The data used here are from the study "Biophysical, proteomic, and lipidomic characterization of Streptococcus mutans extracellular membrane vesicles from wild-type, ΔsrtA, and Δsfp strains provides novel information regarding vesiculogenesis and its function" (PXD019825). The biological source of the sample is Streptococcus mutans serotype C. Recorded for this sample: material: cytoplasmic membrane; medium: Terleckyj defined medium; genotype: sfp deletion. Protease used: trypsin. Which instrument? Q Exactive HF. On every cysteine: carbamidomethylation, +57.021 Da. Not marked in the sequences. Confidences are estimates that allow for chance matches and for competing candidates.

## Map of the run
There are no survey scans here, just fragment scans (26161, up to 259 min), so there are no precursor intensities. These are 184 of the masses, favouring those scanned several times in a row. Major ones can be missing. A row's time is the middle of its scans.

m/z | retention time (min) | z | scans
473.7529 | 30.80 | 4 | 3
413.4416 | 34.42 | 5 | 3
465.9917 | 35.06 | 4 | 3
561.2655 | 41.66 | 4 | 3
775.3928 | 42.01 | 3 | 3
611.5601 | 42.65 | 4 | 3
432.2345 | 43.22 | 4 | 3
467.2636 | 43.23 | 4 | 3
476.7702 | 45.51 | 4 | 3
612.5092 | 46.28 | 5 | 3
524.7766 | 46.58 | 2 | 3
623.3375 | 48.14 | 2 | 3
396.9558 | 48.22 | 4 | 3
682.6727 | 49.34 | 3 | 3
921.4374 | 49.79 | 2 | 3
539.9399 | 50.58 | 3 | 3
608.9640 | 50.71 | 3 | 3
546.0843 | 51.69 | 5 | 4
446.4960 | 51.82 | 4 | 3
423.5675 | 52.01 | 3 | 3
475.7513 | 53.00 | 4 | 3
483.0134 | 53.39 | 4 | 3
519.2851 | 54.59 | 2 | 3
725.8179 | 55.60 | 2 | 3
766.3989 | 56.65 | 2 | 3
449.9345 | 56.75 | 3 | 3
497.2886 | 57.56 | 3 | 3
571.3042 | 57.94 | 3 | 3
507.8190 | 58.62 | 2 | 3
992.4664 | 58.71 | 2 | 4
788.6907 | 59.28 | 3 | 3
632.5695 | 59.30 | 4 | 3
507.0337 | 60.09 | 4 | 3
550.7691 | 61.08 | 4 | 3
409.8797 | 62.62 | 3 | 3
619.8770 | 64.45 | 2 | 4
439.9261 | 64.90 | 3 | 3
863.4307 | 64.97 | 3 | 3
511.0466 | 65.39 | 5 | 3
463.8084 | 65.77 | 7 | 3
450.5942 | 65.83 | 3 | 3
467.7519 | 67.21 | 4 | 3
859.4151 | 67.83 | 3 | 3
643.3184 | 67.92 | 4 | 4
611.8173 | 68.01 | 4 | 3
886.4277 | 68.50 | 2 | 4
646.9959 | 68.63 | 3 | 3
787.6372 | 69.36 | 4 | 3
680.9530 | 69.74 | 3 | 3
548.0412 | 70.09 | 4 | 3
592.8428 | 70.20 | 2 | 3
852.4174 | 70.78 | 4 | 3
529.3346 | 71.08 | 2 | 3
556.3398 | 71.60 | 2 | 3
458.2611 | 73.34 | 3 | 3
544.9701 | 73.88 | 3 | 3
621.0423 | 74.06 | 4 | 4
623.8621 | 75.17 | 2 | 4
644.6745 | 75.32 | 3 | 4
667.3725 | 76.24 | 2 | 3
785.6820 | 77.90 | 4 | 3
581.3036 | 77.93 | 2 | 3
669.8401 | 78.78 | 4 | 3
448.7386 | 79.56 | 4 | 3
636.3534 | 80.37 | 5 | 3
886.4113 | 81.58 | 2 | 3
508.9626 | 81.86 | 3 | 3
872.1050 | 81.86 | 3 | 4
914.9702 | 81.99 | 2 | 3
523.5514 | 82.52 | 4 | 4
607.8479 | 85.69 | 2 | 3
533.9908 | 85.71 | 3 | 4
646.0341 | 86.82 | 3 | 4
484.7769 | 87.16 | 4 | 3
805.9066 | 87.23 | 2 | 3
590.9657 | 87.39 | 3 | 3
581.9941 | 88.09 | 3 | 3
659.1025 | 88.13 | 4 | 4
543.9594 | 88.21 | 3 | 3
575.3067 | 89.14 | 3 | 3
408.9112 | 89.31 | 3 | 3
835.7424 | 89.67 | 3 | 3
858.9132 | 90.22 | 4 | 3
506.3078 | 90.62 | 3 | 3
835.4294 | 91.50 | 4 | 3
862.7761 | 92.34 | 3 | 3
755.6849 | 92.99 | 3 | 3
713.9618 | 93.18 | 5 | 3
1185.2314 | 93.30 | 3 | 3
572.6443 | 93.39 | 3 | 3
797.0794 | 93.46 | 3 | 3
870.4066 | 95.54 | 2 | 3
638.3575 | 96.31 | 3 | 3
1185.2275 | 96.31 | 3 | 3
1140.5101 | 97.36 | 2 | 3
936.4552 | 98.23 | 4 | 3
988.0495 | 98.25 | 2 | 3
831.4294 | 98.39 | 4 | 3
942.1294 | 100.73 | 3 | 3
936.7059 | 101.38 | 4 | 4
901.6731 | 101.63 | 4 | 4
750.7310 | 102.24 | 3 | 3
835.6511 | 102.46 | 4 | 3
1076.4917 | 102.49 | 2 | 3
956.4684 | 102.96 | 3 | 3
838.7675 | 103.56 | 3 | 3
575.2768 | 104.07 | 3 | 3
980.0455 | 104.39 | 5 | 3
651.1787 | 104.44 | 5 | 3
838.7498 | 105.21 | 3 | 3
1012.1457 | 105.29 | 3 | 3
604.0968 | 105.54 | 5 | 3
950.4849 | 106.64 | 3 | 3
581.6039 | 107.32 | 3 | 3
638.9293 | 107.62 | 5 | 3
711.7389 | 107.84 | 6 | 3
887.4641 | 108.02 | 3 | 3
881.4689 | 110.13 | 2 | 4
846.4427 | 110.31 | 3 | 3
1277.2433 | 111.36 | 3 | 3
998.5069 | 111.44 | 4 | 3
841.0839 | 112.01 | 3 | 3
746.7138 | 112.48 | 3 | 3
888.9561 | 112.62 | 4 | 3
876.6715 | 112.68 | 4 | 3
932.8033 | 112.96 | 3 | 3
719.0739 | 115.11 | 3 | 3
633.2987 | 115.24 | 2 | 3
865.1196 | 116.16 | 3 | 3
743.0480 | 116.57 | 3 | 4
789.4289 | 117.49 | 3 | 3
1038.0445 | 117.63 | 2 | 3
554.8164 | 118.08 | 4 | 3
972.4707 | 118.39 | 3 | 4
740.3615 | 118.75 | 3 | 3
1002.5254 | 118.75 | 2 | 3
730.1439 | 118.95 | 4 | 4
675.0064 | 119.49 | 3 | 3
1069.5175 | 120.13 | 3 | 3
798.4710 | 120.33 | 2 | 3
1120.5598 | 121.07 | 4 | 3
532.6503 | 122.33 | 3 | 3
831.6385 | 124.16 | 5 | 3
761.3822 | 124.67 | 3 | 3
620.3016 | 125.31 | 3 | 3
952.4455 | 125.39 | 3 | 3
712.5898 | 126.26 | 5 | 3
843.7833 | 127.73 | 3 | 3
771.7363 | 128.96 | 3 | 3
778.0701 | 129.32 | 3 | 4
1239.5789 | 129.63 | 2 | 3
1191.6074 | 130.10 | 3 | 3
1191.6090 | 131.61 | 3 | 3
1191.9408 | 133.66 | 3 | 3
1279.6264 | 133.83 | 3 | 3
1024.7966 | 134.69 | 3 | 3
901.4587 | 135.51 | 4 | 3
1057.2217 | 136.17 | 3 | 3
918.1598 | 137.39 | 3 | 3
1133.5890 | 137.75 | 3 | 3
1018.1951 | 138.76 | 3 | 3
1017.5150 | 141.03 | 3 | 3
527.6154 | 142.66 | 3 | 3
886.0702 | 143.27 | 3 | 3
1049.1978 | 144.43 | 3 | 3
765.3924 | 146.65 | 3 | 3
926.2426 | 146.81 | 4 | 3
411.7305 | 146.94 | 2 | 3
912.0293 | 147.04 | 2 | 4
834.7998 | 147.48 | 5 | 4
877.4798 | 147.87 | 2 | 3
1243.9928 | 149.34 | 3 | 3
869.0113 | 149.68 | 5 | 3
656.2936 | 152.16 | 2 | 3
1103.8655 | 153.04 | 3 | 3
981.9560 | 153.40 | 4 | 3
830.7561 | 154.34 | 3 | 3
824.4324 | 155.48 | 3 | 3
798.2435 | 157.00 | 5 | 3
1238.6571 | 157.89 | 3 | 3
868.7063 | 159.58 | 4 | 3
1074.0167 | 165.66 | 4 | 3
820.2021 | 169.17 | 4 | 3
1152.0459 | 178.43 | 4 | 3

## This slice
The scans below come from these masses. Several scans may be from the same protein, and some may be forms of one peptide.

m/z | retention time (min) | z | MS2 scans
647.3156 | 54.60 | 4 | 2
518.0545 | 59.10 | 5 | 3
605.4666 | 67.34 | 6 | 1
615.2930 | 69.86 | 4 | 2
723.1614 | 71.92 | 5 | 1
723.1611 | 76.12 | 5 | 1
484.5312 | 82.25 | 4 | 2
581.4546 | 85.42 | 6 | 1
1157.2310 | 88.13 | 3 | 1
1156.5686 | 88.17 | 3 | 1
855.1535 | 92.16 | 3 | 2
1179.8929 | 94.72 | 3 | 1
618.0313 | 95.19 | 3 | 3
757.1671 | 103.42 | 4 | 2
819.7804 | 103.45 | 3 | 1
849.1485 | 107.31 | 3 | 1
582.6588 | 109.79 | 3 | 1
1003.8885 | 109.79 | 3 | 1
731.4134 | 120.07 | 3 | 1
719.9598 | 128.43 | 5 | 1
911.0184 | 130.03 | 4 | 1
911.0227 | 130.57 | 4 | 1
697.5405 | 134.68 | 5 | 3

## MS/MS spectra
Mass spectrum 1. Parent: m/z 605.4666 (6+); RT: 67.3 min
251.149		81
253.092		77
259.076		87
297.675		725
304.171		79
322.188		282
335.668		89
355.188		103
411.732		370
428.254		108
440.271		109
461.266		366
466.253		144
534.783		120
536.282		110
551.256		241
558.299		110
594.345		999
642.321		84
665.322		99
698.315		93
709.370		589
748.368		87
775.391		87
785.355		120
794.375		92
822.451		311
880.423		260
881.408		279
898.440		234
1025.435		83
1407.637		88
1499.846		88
ID: ALHDNFSIKEGLM[Oxidation]TTIHAYTGDQM[Oxidation]VLDGPHRK (90%)
Peak annotations: y(3) (440.271) | y(5) (594.345) | y(5)^2+ (297.675) | y(6) (709.370) | y(6)^2+ (355.188) | y(7) (822.451) | y(7)^2+ (411.732) | y(8)^2+ (461.266) | y(9)^2+ (534.783) | b(3) (322.188) | b(5) (551.256) | b(6) (698.315) | b(7) (785.355) | b(8) (898.440) | b(17)^3+ (642.321) | b(8)-18 (880.423) | b(8)-17 (881.408) | int. LH (251.149) | int. HD (253.092)

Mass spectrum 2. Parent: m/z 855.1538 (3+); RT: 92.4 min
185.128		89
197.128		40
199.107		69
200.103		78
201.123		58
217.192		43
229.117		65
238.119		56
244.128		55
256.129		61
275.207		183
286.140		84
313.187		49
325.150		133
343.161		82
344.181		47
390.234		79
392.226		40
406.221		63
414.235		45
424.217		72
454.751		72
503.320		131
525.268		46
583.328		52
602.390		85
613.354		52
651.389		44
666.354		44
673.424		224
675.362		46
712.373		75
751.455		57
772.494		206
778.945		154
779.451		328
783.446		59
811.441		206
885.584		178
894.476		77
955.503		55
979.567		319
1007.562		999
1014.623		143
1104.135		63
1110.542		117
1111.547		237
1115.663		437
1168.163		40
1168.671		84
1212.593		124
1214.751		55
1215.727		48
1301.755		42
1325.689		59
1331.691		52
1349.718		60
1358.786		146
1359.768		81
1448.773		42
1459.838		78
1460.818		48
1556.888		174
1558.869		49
ID: LDGAAQRVPVPTGSVTELVAVLDKK (99%)
Peak annotations: y(2) (275.207) | y(3) (390.234) | y(4) (503.320) | y(5) (602.390) | y(6) (673.424) | y(7) (772.494) | y(8) (885.584) | y(9) (1014.623) | y(10) (1115.663) | y(11) (1214.751) | y(12) (1301.755) | y(12)^2+ (651.389) | y(13) (1358.786) | y(14) (1459.838) | y(15) (1556.888) | y(15)^2+ (778.945) | y(21)^2+ (1104.135) | y(23)^2+ (1168.163) | b(2) (229.117) | b(3) (286.140) | b(7) (712.373) | b(8) (811.441) | b(8)^2+ (406.221) | b(9)^2+ (454.751) | b(10) (1007.562) | b(14) (1349.718) | b(14)^2+ (675.362) | b(15) (1448.773) | b(14)-18 (1331.691) | b(14)-18^2+ (666.354) | a(2) (201.123) | a(8) (783.446) | a(10) (979.567) | int. VP (197.128) | int. PT (199.107) | int. AQ (200.103) | int. PTG-18 (238.119) | int. DK (244.128) | int. PTG (256.129) | int. PTGS (343.161) | int. TEL (344.181) | y(23)^2+ iso1 (1168.671)

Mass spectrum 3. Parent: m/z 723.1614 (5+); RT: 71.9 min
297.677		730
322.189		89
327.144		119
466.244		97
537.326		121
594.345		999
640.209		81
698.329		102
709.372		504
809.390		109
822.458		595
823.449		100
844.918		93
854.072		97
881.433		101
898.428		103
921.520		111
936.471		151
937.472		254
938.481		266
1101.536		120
Against scan 1, this peptide measures about 15.99 Da lighter. Shared peaks include scan 1's b(3), b(6), b(8), y(5), y(5)^2+, y(6) and y(7).
ID: ALHDNFSIKEGLM[Oxidation]TTIHAYTGDQMVLDGPHRK (65%); ALHDNFSIKEGLMTTIHAYTGDQM[Oxidation]VLDGPHRK (20%)
Localization is not certain.
Peak annotations (top candidate): y(4) (537.326) | y(5) (594.345) | y(5)^2+ (297.677) | y(6) (709.372) | y(7) (822.458) | y(8) (921.520) | b(3) (322.189) | b(6) (698.329) | b(8) (898.428) | b(23)^3+ (854.072)

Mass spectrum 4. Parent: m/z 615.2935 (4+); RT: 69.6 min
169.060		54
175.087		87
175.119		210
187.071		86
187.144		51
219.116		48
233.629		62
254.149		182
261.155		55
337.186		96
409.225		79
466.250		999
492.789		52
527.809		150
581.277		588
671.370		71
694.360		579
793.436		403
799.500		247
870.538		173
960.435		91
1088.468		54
ID: EGLM[Oxidation]TTIHAYTGDQMVLDGPHR (65%); EGLMTTIHAYTGDQM[Oxidation]VLDGPHR (25%)
Localization is not certain.
Peak annotations (top candidate): y(1) (175.119) | y(3) (409.225) | y(4) (466.250) | y(4)^2+ (233.629) | y(5) (581.277) | y(6) (694.360) | y(7) (793.436) | b(2) (187.071) | b(2)-18 (169.060)

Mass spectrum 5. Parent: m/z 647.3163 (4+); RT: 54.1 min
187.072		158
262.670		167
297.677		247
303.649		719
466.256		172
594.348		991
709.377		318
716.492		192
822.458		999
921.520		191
ID: EGLM[Oxidation]TTIHAYTGDQMVLDGPHRK (45%); EGLMTTIHAYTGDQM[Oxidation]VLDGPHRK (15%); something else (40%)
Localization is not certain.
Peak annotations (top candidate): y(5) (594.348) | y(5)^2+ (297.677) | y(6) (709.377) | y(7) (822.458) | y(8) (921.520) | b(2) (187.072)

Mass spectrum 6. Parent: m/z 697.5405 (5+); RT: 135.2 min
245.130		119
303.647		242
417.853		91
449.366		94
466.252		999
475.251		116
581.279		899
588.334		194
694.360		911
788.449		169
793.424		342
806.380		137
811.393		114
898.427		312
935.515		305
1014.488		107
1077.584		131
ID: ALHDNFSIKEGLM[Oxidation]TTIHAYTGDQMVLDGPHR (30%); ALHDNFSIKEGLMTTIHAYTGDQM[Oxidation]VLDGPHR (25%); something else (45%)
Localization is not certain.
Peak annotations (top candidate): y(4) (466.252) | y(5) (581.279) | y(6) (694.360) | y(7) (793.424) | b(8) (898.427) | b(22)^3+ (811.393)

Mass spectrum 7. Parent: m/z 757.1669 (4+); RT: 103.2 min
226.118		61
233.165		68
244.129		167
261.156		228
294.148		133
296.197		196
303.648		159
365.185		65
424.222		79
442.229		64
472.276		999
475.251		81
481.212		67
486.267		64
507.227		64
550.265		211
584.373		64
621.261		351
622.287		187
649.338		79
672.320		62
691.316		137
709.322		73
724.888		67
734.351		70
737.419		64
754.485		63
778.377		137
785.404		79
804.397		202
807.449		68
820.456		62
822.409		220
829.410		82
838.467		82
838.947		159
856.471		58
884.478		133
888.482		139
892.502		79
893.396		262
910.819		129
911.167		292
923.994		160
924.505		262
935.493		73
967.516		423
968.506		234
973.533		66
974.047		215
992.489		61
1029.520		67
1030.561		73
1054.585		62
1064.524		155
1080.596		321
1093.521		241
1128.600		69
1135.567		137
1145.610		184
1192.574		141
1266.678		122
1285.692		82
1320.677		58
ID: VPVPTGSVTELVAVLDKKVTVDEVNAAM[Oxidation]K (99%)
Peak annotations: y(2) (294.148) | y(3) (365.185) | y(5) (550.265) | y(6) (649.338) | y(7) (778.377) | y(8) (893.396) | y(9) (992.489) | y(10) (1093.521) | y(11) (1192.574) | y(12) (1320.677) | y(13)^2+ (724.888) | y(15)^2+ (838.947) | y(16)^2+ (888.482) | y(17)^2+ (923.994) | y(18)^2+ (973.533) | y(24)^2+ (1266.678) | y(26)^3+ (910.819) | b(3) (296.197) | b(8) (737.419) | b(9) (838.467) | b(10) (967.516) | b(11) (1080.596) | y(5)-64 (486.267) | y(8)-64 (829.410) | y(10)-64 (1029.520) | b(9)-18 (820.456) | int. GSV-18 (226.118) | int. GSV (244.129) | int. PTGSV (442.229)

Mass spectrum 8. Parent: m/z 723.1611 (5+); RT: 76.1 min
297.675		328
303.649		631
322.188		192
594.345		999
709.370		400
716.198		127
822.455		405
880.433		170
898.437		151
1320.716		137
ID: ALHDNFSIKEGLM[Oxidation]TTIHAYTGDQMVLDGPHRK (40%); ALHDNFSIKEGLMTTIHAYTGDQM[Oxidation]VLDGPHRK (20%); something else (40%)
Localization is not certain.
Peak annotations (top candidate): y(5) (594.345) | y(5)^2+ (297.675) | y(6) (709.370) | y(7) (822.455) | b(3) (322.188) | b(8) (898.437) | b(8)-18 (880.433)

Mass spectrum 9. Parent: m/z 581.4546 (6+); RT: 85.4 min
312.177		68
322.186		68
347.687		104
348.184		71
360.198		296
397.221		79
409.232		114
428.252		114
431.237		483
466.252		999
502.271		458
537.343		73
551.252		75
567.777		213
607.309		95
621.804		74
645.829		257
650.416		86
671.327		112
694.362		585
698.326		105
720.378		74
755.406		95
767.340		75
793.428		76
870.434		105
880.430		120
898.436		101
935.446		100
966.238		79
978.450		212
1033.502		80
Compared with scan 1, the neutral mass is about 144.07 Da lighter. The peaks in common include that scan's b(3), b(5), b(6) and b(8).
ID: ALHDNFSIKEGLM[Oxidation]TTIHAYTGDQMVLDGPHR (65%); ALHDNFSIKEGLMTTIHAYTGDQM[Oxidation]VLDGPHR (25%)
Localization is not certain.
Peak annotations (top candidate): y(2) (312.177) | y(3) (409.232) | y(4) (466.252) | y(6) (694.362) | y(6)^2+ (347.687) | y(7) (793.428) | y(7)^2+ (397.221) | y(18)^3+ (671.327) | b(3) (322.186) | b(5) (551.252) | b(6) (698.326) | b(8) (898.436) | b(7)-18 (767.340) | b(8)-18 (880.430) | int. IKEG (428.252)

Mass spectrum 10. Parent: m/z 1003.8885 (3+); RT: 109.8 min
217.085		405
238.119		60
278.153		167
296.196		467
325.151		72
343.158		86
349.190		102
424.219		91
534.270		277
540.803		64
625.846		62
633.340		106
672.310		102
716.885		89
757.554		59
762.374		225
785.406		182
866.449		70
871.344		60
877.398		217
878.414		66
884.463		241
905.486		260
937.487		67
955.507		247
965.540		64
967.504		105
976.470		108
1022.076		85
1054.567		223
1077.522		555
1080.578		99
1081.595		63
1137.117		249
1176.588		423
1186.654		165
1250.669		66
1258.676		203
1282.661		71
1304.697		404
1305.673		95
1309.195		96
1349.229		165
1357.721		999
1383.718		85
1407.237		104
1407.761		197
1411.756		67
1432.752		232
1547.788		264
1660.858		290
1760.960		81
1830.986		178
Relative to scan 7, this peptide measures about 15.99 Da lighter. The peaks in common include scan 7's b(3), b(10) and b(11). Shifted by that mass: scan 7's y(2) to 278.153, y(3) to 349.190, y(5) to 534.270, y(6) to 633.340, y(7) to 762.374.
ID: VPVPTGSVTELVAVLDKKVTVDEVNAAMK (99%)
Peak annotations: y(2) (278.153) | y(3) (349.190) | y(5) (534.270) | y(6) (633.340) | y(7) (762.374) | y(8) (877.398) | y(9) (976.470) | y(10) (1077.522) | y(11) (1176.588) | y(12) (1304.697) | y(13) (1432.752) | y(13)^2+ (716.885) | y(14) (1547.788) | y(15) (1660.858) | y(17) (1830.986) | y(18)^2+ (965.540) | y(19)^2+ (1022.076) | y(21)^2+ (1137.117) | y(22)^2+ (1186.654) | y(24)^2+ (1258.676) | y(25)^2+ (1309.195) | y(26)^2+ (1357.721) | y(26)^3+ (905.486) | y(27)^2+ (1407.237) | b(3) (296.196) | b(10) (967.504) | b(11) (1080.578) | b(13) (1250.669) | y(26)-17^2+ (1349.229) | int. EVN-18 (325.151) | int. EVN (343.158)

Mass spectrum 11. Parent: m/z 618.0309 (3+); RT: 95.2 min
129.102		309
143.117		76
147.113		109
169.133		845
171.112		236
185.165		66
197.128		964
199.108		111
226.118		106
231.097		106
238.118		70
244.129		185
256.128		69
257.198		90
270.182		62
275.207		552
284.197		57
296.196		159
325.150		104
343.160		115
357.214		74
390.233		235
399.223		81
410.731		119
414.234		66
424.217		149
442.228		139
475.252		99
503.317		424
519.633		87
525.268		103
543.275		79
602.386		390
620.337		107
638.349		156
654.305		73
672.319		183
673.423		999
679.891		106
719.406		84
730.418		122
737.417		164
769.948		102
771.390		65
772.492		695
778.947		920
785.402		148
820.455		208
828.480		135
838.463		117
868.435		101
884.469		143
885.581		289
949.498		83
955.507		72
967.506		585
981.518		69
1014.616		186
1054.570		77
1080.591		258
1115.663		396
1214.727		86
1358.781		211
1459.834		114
Compared with scan 2, the neutral mass is about 711.37 Da lighter. The peaks in common include that scan's y(7), y(8), y(9), y(10), y(11), y(13), y(14) and y(15)^2+. Shifted by that mass: scan 2's b(10) to 296.196 (b(3) here), b(14) to 638.349 (b(7) here), b(15) to 737.417 (b(8) here).
ID: VPVPTGSVTELVAVLDKK (90%); PVVPTGSVTELVAVLDKK (5%)
The order of two neighbouring residues is in doubt.
Peak annotations (top candidate): y(1) (147.113) | y(2) (275.207) | y(3) (390.233) | y(4) (503.317) | y(5) (602.386) | y(6) (673.423) | y(7) (772.492) | y(8) (885.581) | y(9) (1014.616) | y(10) (1115.663) | y(11) (1214.727) | y(13) (1358.781) | y(13)^2+ (679.891) | y(14) (1459.834) | y(14)^2+ (730.418) | y(15)^2+ (778.947) | y(15)^3+ (519.633) | y(16)^2+ (828.480) | b(2) (197.128) | b(3) (296.196) | b(7) (638.349) | b(8) (737.417) | b(9) (838.463) | b(10) (967.506) | b(11) (1080.591) | y(1)-18 (129.102) | y(2)-18 (257.198) | y(15)-18^2+ (769.948) | b(7)-18 (620.337) | b(8)-18 (719.406) | b(9)-18 (820.455) | b(10)-18 (949.498) | a(2) (169.133) | int. VA-28 (143.117) | int. VA (171.112) | int. PT (199.108) | int. TE (231.097) | int. PTG-18 (238.118) | int. DK (244.129) | int. PTG (256.128) | int. VAV (270.182) | int. LVA (284.197) | int. PTGS (343.160) | int. LDK (357.214) | int. AVLD (399.223) | int. PTGSV (442.228) | int. PTGSVT (543.275)

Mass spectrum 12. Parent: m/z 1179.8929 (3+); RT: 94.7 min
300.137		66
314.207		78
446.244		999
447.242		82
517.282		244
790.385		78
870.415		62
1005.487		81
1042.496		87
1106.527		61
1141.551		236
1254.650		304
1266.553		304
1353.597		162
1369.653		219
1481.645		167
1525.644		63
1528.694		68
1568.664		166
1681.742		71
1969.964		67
ID: TIVFNTNHDVLDGTETVISGASCTTNCLAPMAK (90%)
Peak annotations: y(4) (446.244) | y(5) (517.282) | y(7) (790.385) | y(9) (1005.487) | y(10) (1106.527) | y(11) (1266.553) | y(12) (1353.597) | y(14) (1481.645) | y(15) (1568.664) | y(16) (1681.742) | b(3) (314.207) | b(9) (1042.496) | b(10) (1141.551) | b(11) (1254.650) | b(12) (1369.653) | b(18) (1969.964) | b(16)-18^2+ (870.415) | int. APM (300.137)

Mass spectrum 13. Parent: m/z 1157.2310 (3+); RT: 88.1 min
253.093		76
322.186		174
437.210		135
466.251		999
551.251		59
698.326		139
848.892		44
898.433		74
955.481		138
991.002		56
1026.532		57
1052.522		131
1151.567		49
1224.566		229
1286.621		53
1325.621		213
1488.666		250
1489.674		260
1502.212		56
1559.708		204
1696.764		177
ID: ALHDNFSIKEGLMTTIHAYTGDQMVLDGPHR at M+2 (90%)
Peak annotations: y(4) (466.251) | y(9) (1052.522) | y(11) (1224.566) | y(12) (1325.621) | y(13) (1488.666) | y(14) (1559.708) | y(15) (1696.764) | y(15)^2+ (848.892) | b(3) (322.186) | b(4) (437.210) | b(5) (551.251) | b(6) (698.326) | b(8) (898.433) | b(9) (1026.532) | int. HD (253.093) | y(13) iso1 (1489.674)

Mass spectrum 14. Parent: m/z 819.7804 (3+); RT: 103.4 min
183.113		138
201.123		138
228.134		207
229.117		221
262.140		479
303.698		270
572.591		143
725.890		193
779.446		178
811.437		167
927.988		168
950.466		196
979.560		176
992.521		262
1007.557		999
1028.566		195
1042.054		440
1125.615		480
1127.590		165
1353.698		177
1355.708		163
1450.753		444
ID: LDGAAQRVPVPTGSVTELVAVLDK with a sodium ion in place of a proton (+21.982 Da) (unlocalised) (40%); something else (60%)
Peak annotations: y(2) (262.140) | y(14)^2+ (725.890) | b(2) (229.117) | b(8) (811.437) | b(10) (1007.557) | b(20)^2+ (992.521) | b(21)^2+ (1042.054) | a(2) (201.123) | a(10) (979.560)

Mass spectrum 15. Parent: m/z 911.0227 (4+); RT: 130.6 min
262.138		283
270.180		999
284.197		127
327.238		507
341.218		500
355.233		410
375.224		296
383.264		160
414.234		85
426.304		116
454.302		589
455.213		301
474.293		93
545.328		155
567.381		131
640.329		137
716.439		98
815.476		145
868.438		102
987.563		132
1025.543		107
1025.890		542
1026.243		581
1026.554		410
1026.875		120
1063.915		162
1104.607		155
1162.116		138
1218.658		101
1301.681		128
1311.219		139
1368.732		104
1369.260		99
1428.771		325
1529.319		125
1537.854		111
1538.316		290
ID: AIGLVIPELNGKLDGAAQ[Deamidated]RVPVPTGSVTELVAVLDK (70%); AIGLVIPELNGKLDGAAQRVPVPTGSVTELVAVLDK at M+1 (10%); something else (20%)
A deamidated peptide is hard to tell from a heavier isotope of the unmodified one.
Peak annotations (top candidate): y(2) (262.138) | y(3) (375.224) | y(4) (474.293) | y(5) (545.328) | y(9) (987.563) | y(14) (1428.771) | y(22)^2+ (1104.607) | y(23)^2+ (1162.116) | y(24)^2+ (1218.658) | y(26)^2+ (1311.219) | y(30)^2+ (1537.854) | y(30)^3+ (1025.543) | b(4) (355.233) | b(5) (454.302) | b(6) (567.381) | y(30)-17^2+ (1529.319) | b(28)-18^2+ (1369.260) | a(4) (327.238) | a(5) (426.304) | int. GLV (270.180) | int. IGL (284.197) | int. IGLV (383.264) | int. GKLD (414.234)

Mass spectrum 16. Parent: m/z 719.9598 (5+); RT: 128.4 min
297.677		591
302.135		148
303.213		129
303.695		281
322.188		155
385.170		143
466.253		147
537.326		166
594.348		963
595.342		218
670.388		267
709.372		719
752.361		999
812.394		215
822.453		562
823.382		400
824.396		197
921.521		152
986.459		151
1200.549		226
Against scan 1, this peptide measures about 31.99 Da lighter. The peaks in common include that scan's b(3), y(5), y(5)^2+, y(6) and y(7).
ID: ALHDNFSIKEGLMTTIHAYTGDQMVLDGPHRK (60%); something else (40%)
Peak annotations: y(2) (303.213) | y(4) (537.326) | y(5) (594.348) | y(5)^2+ (297.677) | y(6) (709.372) | y(7) (822.453) | y(8) (921.521) | b(3) (322.188)

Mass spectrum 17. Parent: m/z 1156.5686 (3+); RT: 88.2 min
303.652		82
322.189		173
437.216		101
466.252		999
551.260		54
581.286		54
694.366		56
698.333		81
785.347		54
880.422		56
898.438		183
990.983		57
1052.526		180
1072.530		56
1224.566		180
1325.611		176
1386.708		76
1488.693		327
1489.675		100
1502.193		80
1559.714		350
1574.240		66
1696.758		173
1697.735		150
Relative to scan 1, the neutral mass is about 160.07 Da lighter. Recurring here: that scan's b(3), b(5), b(7) and b(8).
ID: ALHDNFSIKEGLMTTIHAYTGDQMVLDGPHR (99%)
Peak annotations: y(4) (466.252) | y(5) (581.286) | y(6) (694.366) | y(9) (1052.526) | y(11) (1224.566) | y(12) (1325.611) | y(13) (1488.693) | y(14) (1559.714) | y(15) (1696.758) | b(3) (322.189) | b(4) (437.216) | b(5) (551.260) | b(6) (698.333) | b(7) (785.347) | b(8) (898.438) | b(8)-18 (880.422)

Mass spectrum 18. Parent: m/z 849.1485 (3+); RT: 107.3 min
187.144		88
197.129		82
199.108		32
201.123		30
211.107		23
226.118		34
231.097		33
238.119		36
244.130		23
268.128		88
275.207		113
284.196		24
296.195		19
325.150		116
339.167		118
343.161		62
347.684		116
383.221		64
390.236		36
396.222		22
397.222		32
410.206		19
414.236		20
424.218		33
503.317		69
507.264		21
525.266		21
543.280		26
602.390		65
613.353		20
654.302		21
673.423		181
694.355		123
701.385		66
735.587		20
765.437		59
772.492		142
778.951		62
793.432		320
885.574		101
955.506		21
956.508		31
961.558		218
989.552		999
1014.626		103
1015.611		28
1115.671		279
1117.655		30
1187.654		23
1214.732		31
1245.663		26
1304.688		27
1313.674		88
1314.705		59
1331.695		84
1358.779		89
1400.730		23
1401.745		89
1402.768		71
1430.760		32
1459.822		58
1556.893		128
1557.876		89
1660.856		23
Compared with scan 2, this peptide measures about 18.02 Da lighter. Recurring here: scan 2's y(8), y(9), y(10), y(11), y(13), y(14), y(15) and y(15)^2+. Moved by the same mass, divided by the ion's charge: that scan's b(2) to 211.107, b(3) to 268.128, b(7) to 694.355, b(8) to 793.432, b(8)^2+ to 397.222.
ID: LD[Dehydrated]GAAQRVPVPTGSVTELVAVLDKK (85%); something else (15%)
Peak annotations: y(2) (275.207) | y(3) (390.236) | y(4) (503.317) | y(5) (602.390) | y(6) (673.423) | y(7) (772.492) | y(8) (885.574) | y(9) (1014.626) | y(10) (1115.671) | y(11) (1214.732) | y(13) (1358.779) | y(14) (1459.822) | y(15) (1556.893) | y(15)^2+ (778.951) | b(2) (211.107) | b(3) (268.128) | b(4) (339.167) | b(5) (410.206) | b(7) (694.355) | b(7)^2+ (347.684) | b(8) (793.432) | b(8)^2+ (397.222) | b(10) (989.552) | b(12) (1187.654) | b(14) (1331.695) | b(15) (1430.760) | b(17) (1660.856) | b(14)-18 (1313.674) | b(14)-17 (1314.705) | a(8) (765.437) | a(10) (961.558) | a(15) (1402.768) | int. VP (197.129) | int. PT (199.108) | int. VT (201.123) | int. TE (231.097) | int. DK (244.130) | int. LVA (284.196) | int. VPV (296.195) | int. PTGS (343.161) | int. PTGSVT (543.280)

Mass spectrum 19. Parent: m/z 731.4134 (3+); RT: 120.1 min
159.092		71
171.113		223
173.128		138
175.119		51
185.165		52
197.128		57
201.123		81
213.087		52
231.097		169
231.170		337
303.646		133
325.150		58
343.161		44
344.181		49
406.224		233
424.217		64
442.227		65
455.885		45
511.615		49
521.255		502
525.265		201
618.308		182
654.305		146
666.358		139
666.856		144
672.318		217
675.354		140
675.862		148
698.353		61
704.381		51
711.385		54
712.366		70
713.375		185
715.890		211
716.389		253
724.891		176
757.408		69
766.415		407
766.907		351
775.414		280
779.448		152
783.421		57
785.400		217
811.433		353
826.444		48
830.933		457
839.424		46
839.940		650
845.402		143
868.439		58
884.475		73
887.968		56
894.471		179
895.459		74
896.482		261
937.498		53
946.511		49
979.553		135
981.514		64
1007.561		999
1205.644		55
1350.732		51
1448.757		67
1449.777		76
Against scan 2, this peptide measures about 371.22 Da lighter. The peaks in common include scan 2's b(7), b(8), b(8)^2+, b(10), b(14)^2+ and b(15). Moved by the same mass: scan 2's y(5) to 231.170 (y(2) here).
ID: LDGAAQRVPVPTGSVTELVAVL (90%)
Peak annotations: y(2) (231.170) | b(7) (712.366) | b(8) (811.433) | b(8)^2+ (406.224) | b(10) (1007.561) | b(12) (1205.644) | b(14)^2+ (675.354) | b(15) (1448.757) | b(15)^2+ (724.891) | b(16)^2+ (775.414) | b(17)^2+ (839.940) | b(18)^2+ (896.482) | b(20)^2+ (981.514) | b(14)-18^2+ (666.358) | b(14)-17^2+ (666.856) | b(15)-18^2+ (715.890) | b(15)-17^2+ (716.389) | b(16)-18^2+ (766.415) | b(16)-17^2+ (766.907) | b(17)-18^2+ (830.933) | b(18)-17^2+ (887.968) | b(19)-17^2+ (937.498) | a(2) (201.123) | int. VA (171.113) | int. VP (197.128) | int. TE-18 (213.087) | int. TE (231.097) | int. PTGS (343.161) | int. TEL (344.181) | int. PTGSV (442.227) | b(14)^2+ iso1 (675.862)

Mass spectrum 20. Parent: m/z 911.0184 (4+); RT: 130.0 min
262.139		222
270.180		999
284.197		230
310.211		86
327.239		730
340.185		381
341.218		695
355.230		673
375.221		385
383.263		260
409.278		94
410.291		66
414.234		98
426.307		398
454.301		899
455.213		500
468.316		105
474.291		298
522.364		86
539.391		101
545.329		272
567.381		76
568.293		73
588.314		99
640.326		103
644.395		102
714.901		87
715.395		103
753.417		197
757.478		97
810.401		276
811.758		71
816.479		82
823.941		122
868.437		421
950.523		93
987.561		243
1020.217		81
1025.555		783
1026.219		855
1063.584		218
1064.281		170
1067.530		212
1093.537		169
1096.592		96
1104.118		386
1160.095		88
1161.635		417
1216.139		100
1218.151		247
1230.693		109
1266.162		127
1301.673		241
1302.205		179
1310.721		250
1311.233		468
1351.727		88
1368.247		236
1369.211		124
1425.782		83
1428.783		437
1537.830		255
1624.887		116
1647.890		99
ID: AIGLVIPELN[Deamidated]GKLDGAAQRVPVPTGSVTELVAVLDK (40%); something else (60%)
Peak annotations: y(2) (262.139) | y(3) (375.221) | y(4) (474.291) | y(5) (545.329) | y(6) (644.395) | y(7) (757.478) | y(9) (987.561) | y(12) (1230.693) | y(14) (1428.783) | y(14)^2+ (714.901) | y(16) (1624.887) | y(22)^2+ (1104.118) | y(23)^2+ (1161.635) | y(26)^2+ (1310.721) | y(27)^2+ (1368.247) | y(30)^2+ (1537.830) | y(30)^3+ (1025.555) | b(4) (355.230) | b(5) (454.301) | b(6) (567.381) | y(26)-17^2+ (1302.205) | b(19)-18^2+ (950.523) | a(4) (327.239) | a(5) (426.307) | a(6) (539.391) | int. GLV (270.180) | int. IGL (284.197) | int. VIP (310.211) | int. IPE (340.185) | int. IGLV (383.263) | int. LN[Deamidated]GK (414.234) | int. PELN[Deamidated] (455.213) | int. PELN[Deamidated]GK (640.326) | y(26)^2+ iso1 (1311.233)

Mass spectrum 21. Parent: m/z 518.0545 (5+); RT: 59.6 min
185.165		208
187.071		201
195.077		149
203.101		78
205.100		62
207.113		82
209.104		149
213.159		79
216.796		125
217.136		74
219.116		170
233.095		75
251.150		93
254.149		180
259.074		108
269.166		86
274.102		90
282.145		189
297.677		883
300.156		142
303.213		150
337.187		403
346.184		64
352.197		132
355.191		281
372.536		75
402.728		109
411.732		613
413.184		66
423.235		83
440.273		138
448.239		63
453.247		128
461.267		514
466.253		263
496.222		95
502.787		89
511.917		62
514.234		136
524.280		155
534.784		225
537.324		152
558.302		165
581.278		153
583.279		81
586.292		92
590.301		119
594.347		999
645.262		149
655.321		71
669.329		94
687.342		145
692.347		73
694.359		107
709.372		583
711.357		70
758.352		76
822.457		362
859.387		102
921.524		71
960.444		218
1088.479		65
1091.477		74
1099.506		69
Compared with scan 1, this peptide measures about 1041.52 Da lighter. Shared peaks include scan 1's y(5), y(5)^2+, y(6), y(6)^2+, y(7), y(7)^2+, y(8)^2+ and y(9)^2+.
ID: EGLMTTIHAYTGDQM[Oxidation]VLDGPHRK (90%)
Peak annotations: y(2) (303.213) | y(3) (440.273) | y(4) (537.324) | y(4)^2+ (269.166) | y(5) (594.347) | y(5)^2+ (297.677) | y(6) (709.372) | y(6)^2+ (355.191) | y(7) (822.457) | y(7)^2+ (411.732) | y(8) (921.524) | y(8)^2+ (461.267) | y(9)^2+ (534.784) | b(2) (187.071) | b(3) (300.156) | y(6)-17 (692.347) | y(6)-18^2+ (346.184) | y(7)-18^2+ (402.728) | y(9)-64^2+ (502.787) | y(10)-17^2+ (590.301) | b(3)-18 (282.145) | b(4)-18 (413.184) | b(5)-18 (514.234) | int. VL-28 (185.165) | int. TT (203.101) | int. MT-28 (205.100) | int. HA (209.104) | int. VL (213.159) | int. MT (233.095) | int. IH (251.150) | int. TGD (274.102) | int. TIH (352.197) | int. TIHA (423.235) | int. GPHR (448.239) | int. TTIH (453.247)

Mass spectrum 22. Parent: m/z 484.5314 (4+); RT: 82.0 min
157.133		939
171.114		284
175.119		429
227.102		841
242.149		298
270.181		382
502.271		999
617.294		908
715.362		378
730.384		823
ID: AIGLVIPELNGKLDGAAQR (90%)
Peak annotations: y(1) (175.119) | y(5) (502.271) | y(6) (617.294) | y(7) (730.384) | b(3) (242.149) | a(2) (157.133) | int. IG (171.114) | int. PE (227.102) | int. GLV (270.181)

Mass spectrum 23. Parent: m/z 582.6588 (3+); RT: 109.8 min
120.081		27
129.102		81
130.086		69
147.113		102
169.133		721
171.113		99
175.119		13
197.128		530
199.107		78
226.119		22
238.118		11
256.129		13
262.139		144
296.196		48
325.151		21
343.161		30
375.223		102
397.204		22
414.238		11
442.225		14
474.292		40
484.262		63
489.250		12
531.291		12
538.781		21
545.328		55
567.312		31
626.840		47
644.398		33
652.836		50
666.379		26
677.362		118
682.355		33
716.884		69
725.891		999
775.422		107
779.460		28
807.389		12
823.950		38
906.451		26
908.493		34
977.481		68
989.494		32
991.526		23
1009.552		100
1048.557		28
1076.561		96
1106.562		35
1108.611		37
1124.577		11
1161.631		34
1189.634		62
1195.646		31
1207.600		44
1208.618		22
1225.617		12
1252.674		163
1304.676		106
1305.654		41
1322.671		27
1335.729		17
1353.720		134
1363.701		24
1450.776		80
Against scan 11, the neutral mass is about 106.12 Da lighter. The peaks in common include scan 11's b(2), b(3) and y(1). Shifted by that mass, divided by the ion's charge: scan 11's y(10) to 1009.552 (y(9) here), y(11) to 1108.611 (y(10) here), y(13) to 1252.674 (y(12) here), y(13)^2+ to 626.840 (y(12)^2+ here), y(14) to 1353.720 (y(13) here).
ID: VPVPTGSVTELVAVLDK with a sodium ion in place of a proton (+21.982 Da); the site is not settled (90%)
Peak annotations: y(1) (147.113) | y(2) (262.139) | y(3) (375.223) | y(4) (474.292) | y(5) (545.328) | y(6) (644.398) | y(9) (1009.552) | y(10) (1108.611) | y(11) (1195.646) | y(12) (1252.674) | y(12)^2+ (626.840) | y(13) (1353.720) | y(13)^2+ (677.362) | y(14) (1450.776) | y(14)^2+ (725.891) | y(14)^3+ (484.262) | y(15)^2+ (775.422) | y(16)^2+ (823.950) | b(2) (197.128) | b(3) (296.196) | b(10) (989.494) | y(1)-18 (129.102) | y(1)-17 (130.086) | y(14)-18^2+ (716.884) | a(2) (169.133) | int. VA (171.113) | int. PT (199.107) | int. PTG-18 (238.118) | int. PTG (256.129) | int. PTGS (343.161)

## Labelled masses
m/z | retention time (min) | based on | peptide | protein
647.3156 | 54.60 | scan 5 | EGLM[Oxidation]TTIHAYTGDQMVLDGPHRK (only a guess) | gapC, if the peptide is right
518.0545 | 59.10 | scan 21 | EGLMTTIHAYTGDQM[Oxidation]VLDGPHRK | gapC
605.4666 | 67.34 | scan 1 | ALHDNFSIKEGLM[Oxidation]TTIHAYTGDQM[Oxidation]VLDGPHRK | gapC
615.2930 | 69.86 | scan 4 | EGLM[Oxidation]TTIHAYTGDQMVLDGPHR (site uncertain) | gapC
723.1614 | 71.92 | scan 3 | ALHDNFSIKEGLM[Oxidation]TTIHAYTGDQMVLDGPHRK (site uncertain) | gapC
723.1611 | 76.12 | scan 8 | ALHDNFSIKEGLM[Oxidation]TTIHAYTGDQMVLDGPHRK (only a guess) | gapC, if the peptide is right
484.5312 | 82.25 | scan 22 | AIGLVIPELNGKLDGAAQR | gapC
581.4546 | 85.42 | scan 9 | ALHDNFSIKEGLM[Oxidation]TTIHAYTGDQMVLDGPHR (site uncertain) | gapC
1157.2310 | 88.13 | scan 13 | ALHDNFSIKEGLMTTIHAYTGDQMVLDGPHR at M+2 | gapC
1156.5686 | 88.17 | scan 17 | ALHDNFSIKEGLMTTIHAYTGDQMVLDGPHR | gapC
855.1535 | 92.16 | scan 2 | LDGAAQRVPVPTGSVTELVAVLDKK | gapC
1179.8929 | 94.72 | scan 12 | TIVFNTNHDVLDGTETVISGASCTTNCLAPMAK | gapC
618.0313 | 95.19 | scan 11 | VPVPTGSVTELVAVLDKK | gapC
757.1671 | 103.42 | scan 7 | VPVPTGSVTELVAVLDKKVTVDEVNAAM[Oxidation]K | gapC
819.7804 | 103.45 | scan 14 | LDGAAQRVPVPTGSVTELVAVLDK, carrying a sodium ion in place of a proton (+21.982 Da) at an undetermined site (only a guess) | gapC, if the peptide is right
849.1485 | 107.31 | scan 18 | LD[Dehydrated]GAAQRVPVPTGSVTELVAVLDKK | gapC
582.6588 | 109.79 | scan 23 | VPVPTGSVTELVAVLDK + a sodium ion in place of a proton (+21.982 Da) (site open) | gapC
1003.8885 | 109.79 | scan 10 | VPVPTGSVTELVAVLDKKVTVDEVNAAMK | gapC
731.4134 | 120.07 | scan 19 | LDGAAQRVPVPTGSVTELVAVL | gapC
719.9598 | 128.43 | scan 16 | ALHDNFSIKEGLMTTIHAYTGDQMVLDGPHRK (uncertain) | gapC, if the peptide is right
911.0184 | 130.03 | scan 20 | AIGLVIPELN[Deamidated]GKLDGAAQRVPVPTGSVTELVAVLDK (only a guess) | gapC, if the peptide is right
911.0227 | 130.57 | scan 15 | AIGLVIPELNGKLDGAAQ[Deamidated]RVPVPTGSVTELVAVLDK (uncertain) | gapC, if the peptide is right
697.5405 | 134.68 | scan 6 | ALHDNFSIKEGLM[Oxidation]TTIHAYTGDQMVLDGPHR (only a guess) | gapC, if the peptide is right

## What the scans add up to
- Scans 1, 2, 3, 4, 7, 9, 10, 11, 12, 13, 17, 18, 19, 21, 22 and 23: 11 peptides of Glyceraldehyde-3-phosphate dehydrogenase (gapC, Q8DVV3). These scans cover residues 131-195 and 218-265 of its 337 residues. Scans 5, 6, 8, 14, 15, 16 and 20 may belong here too.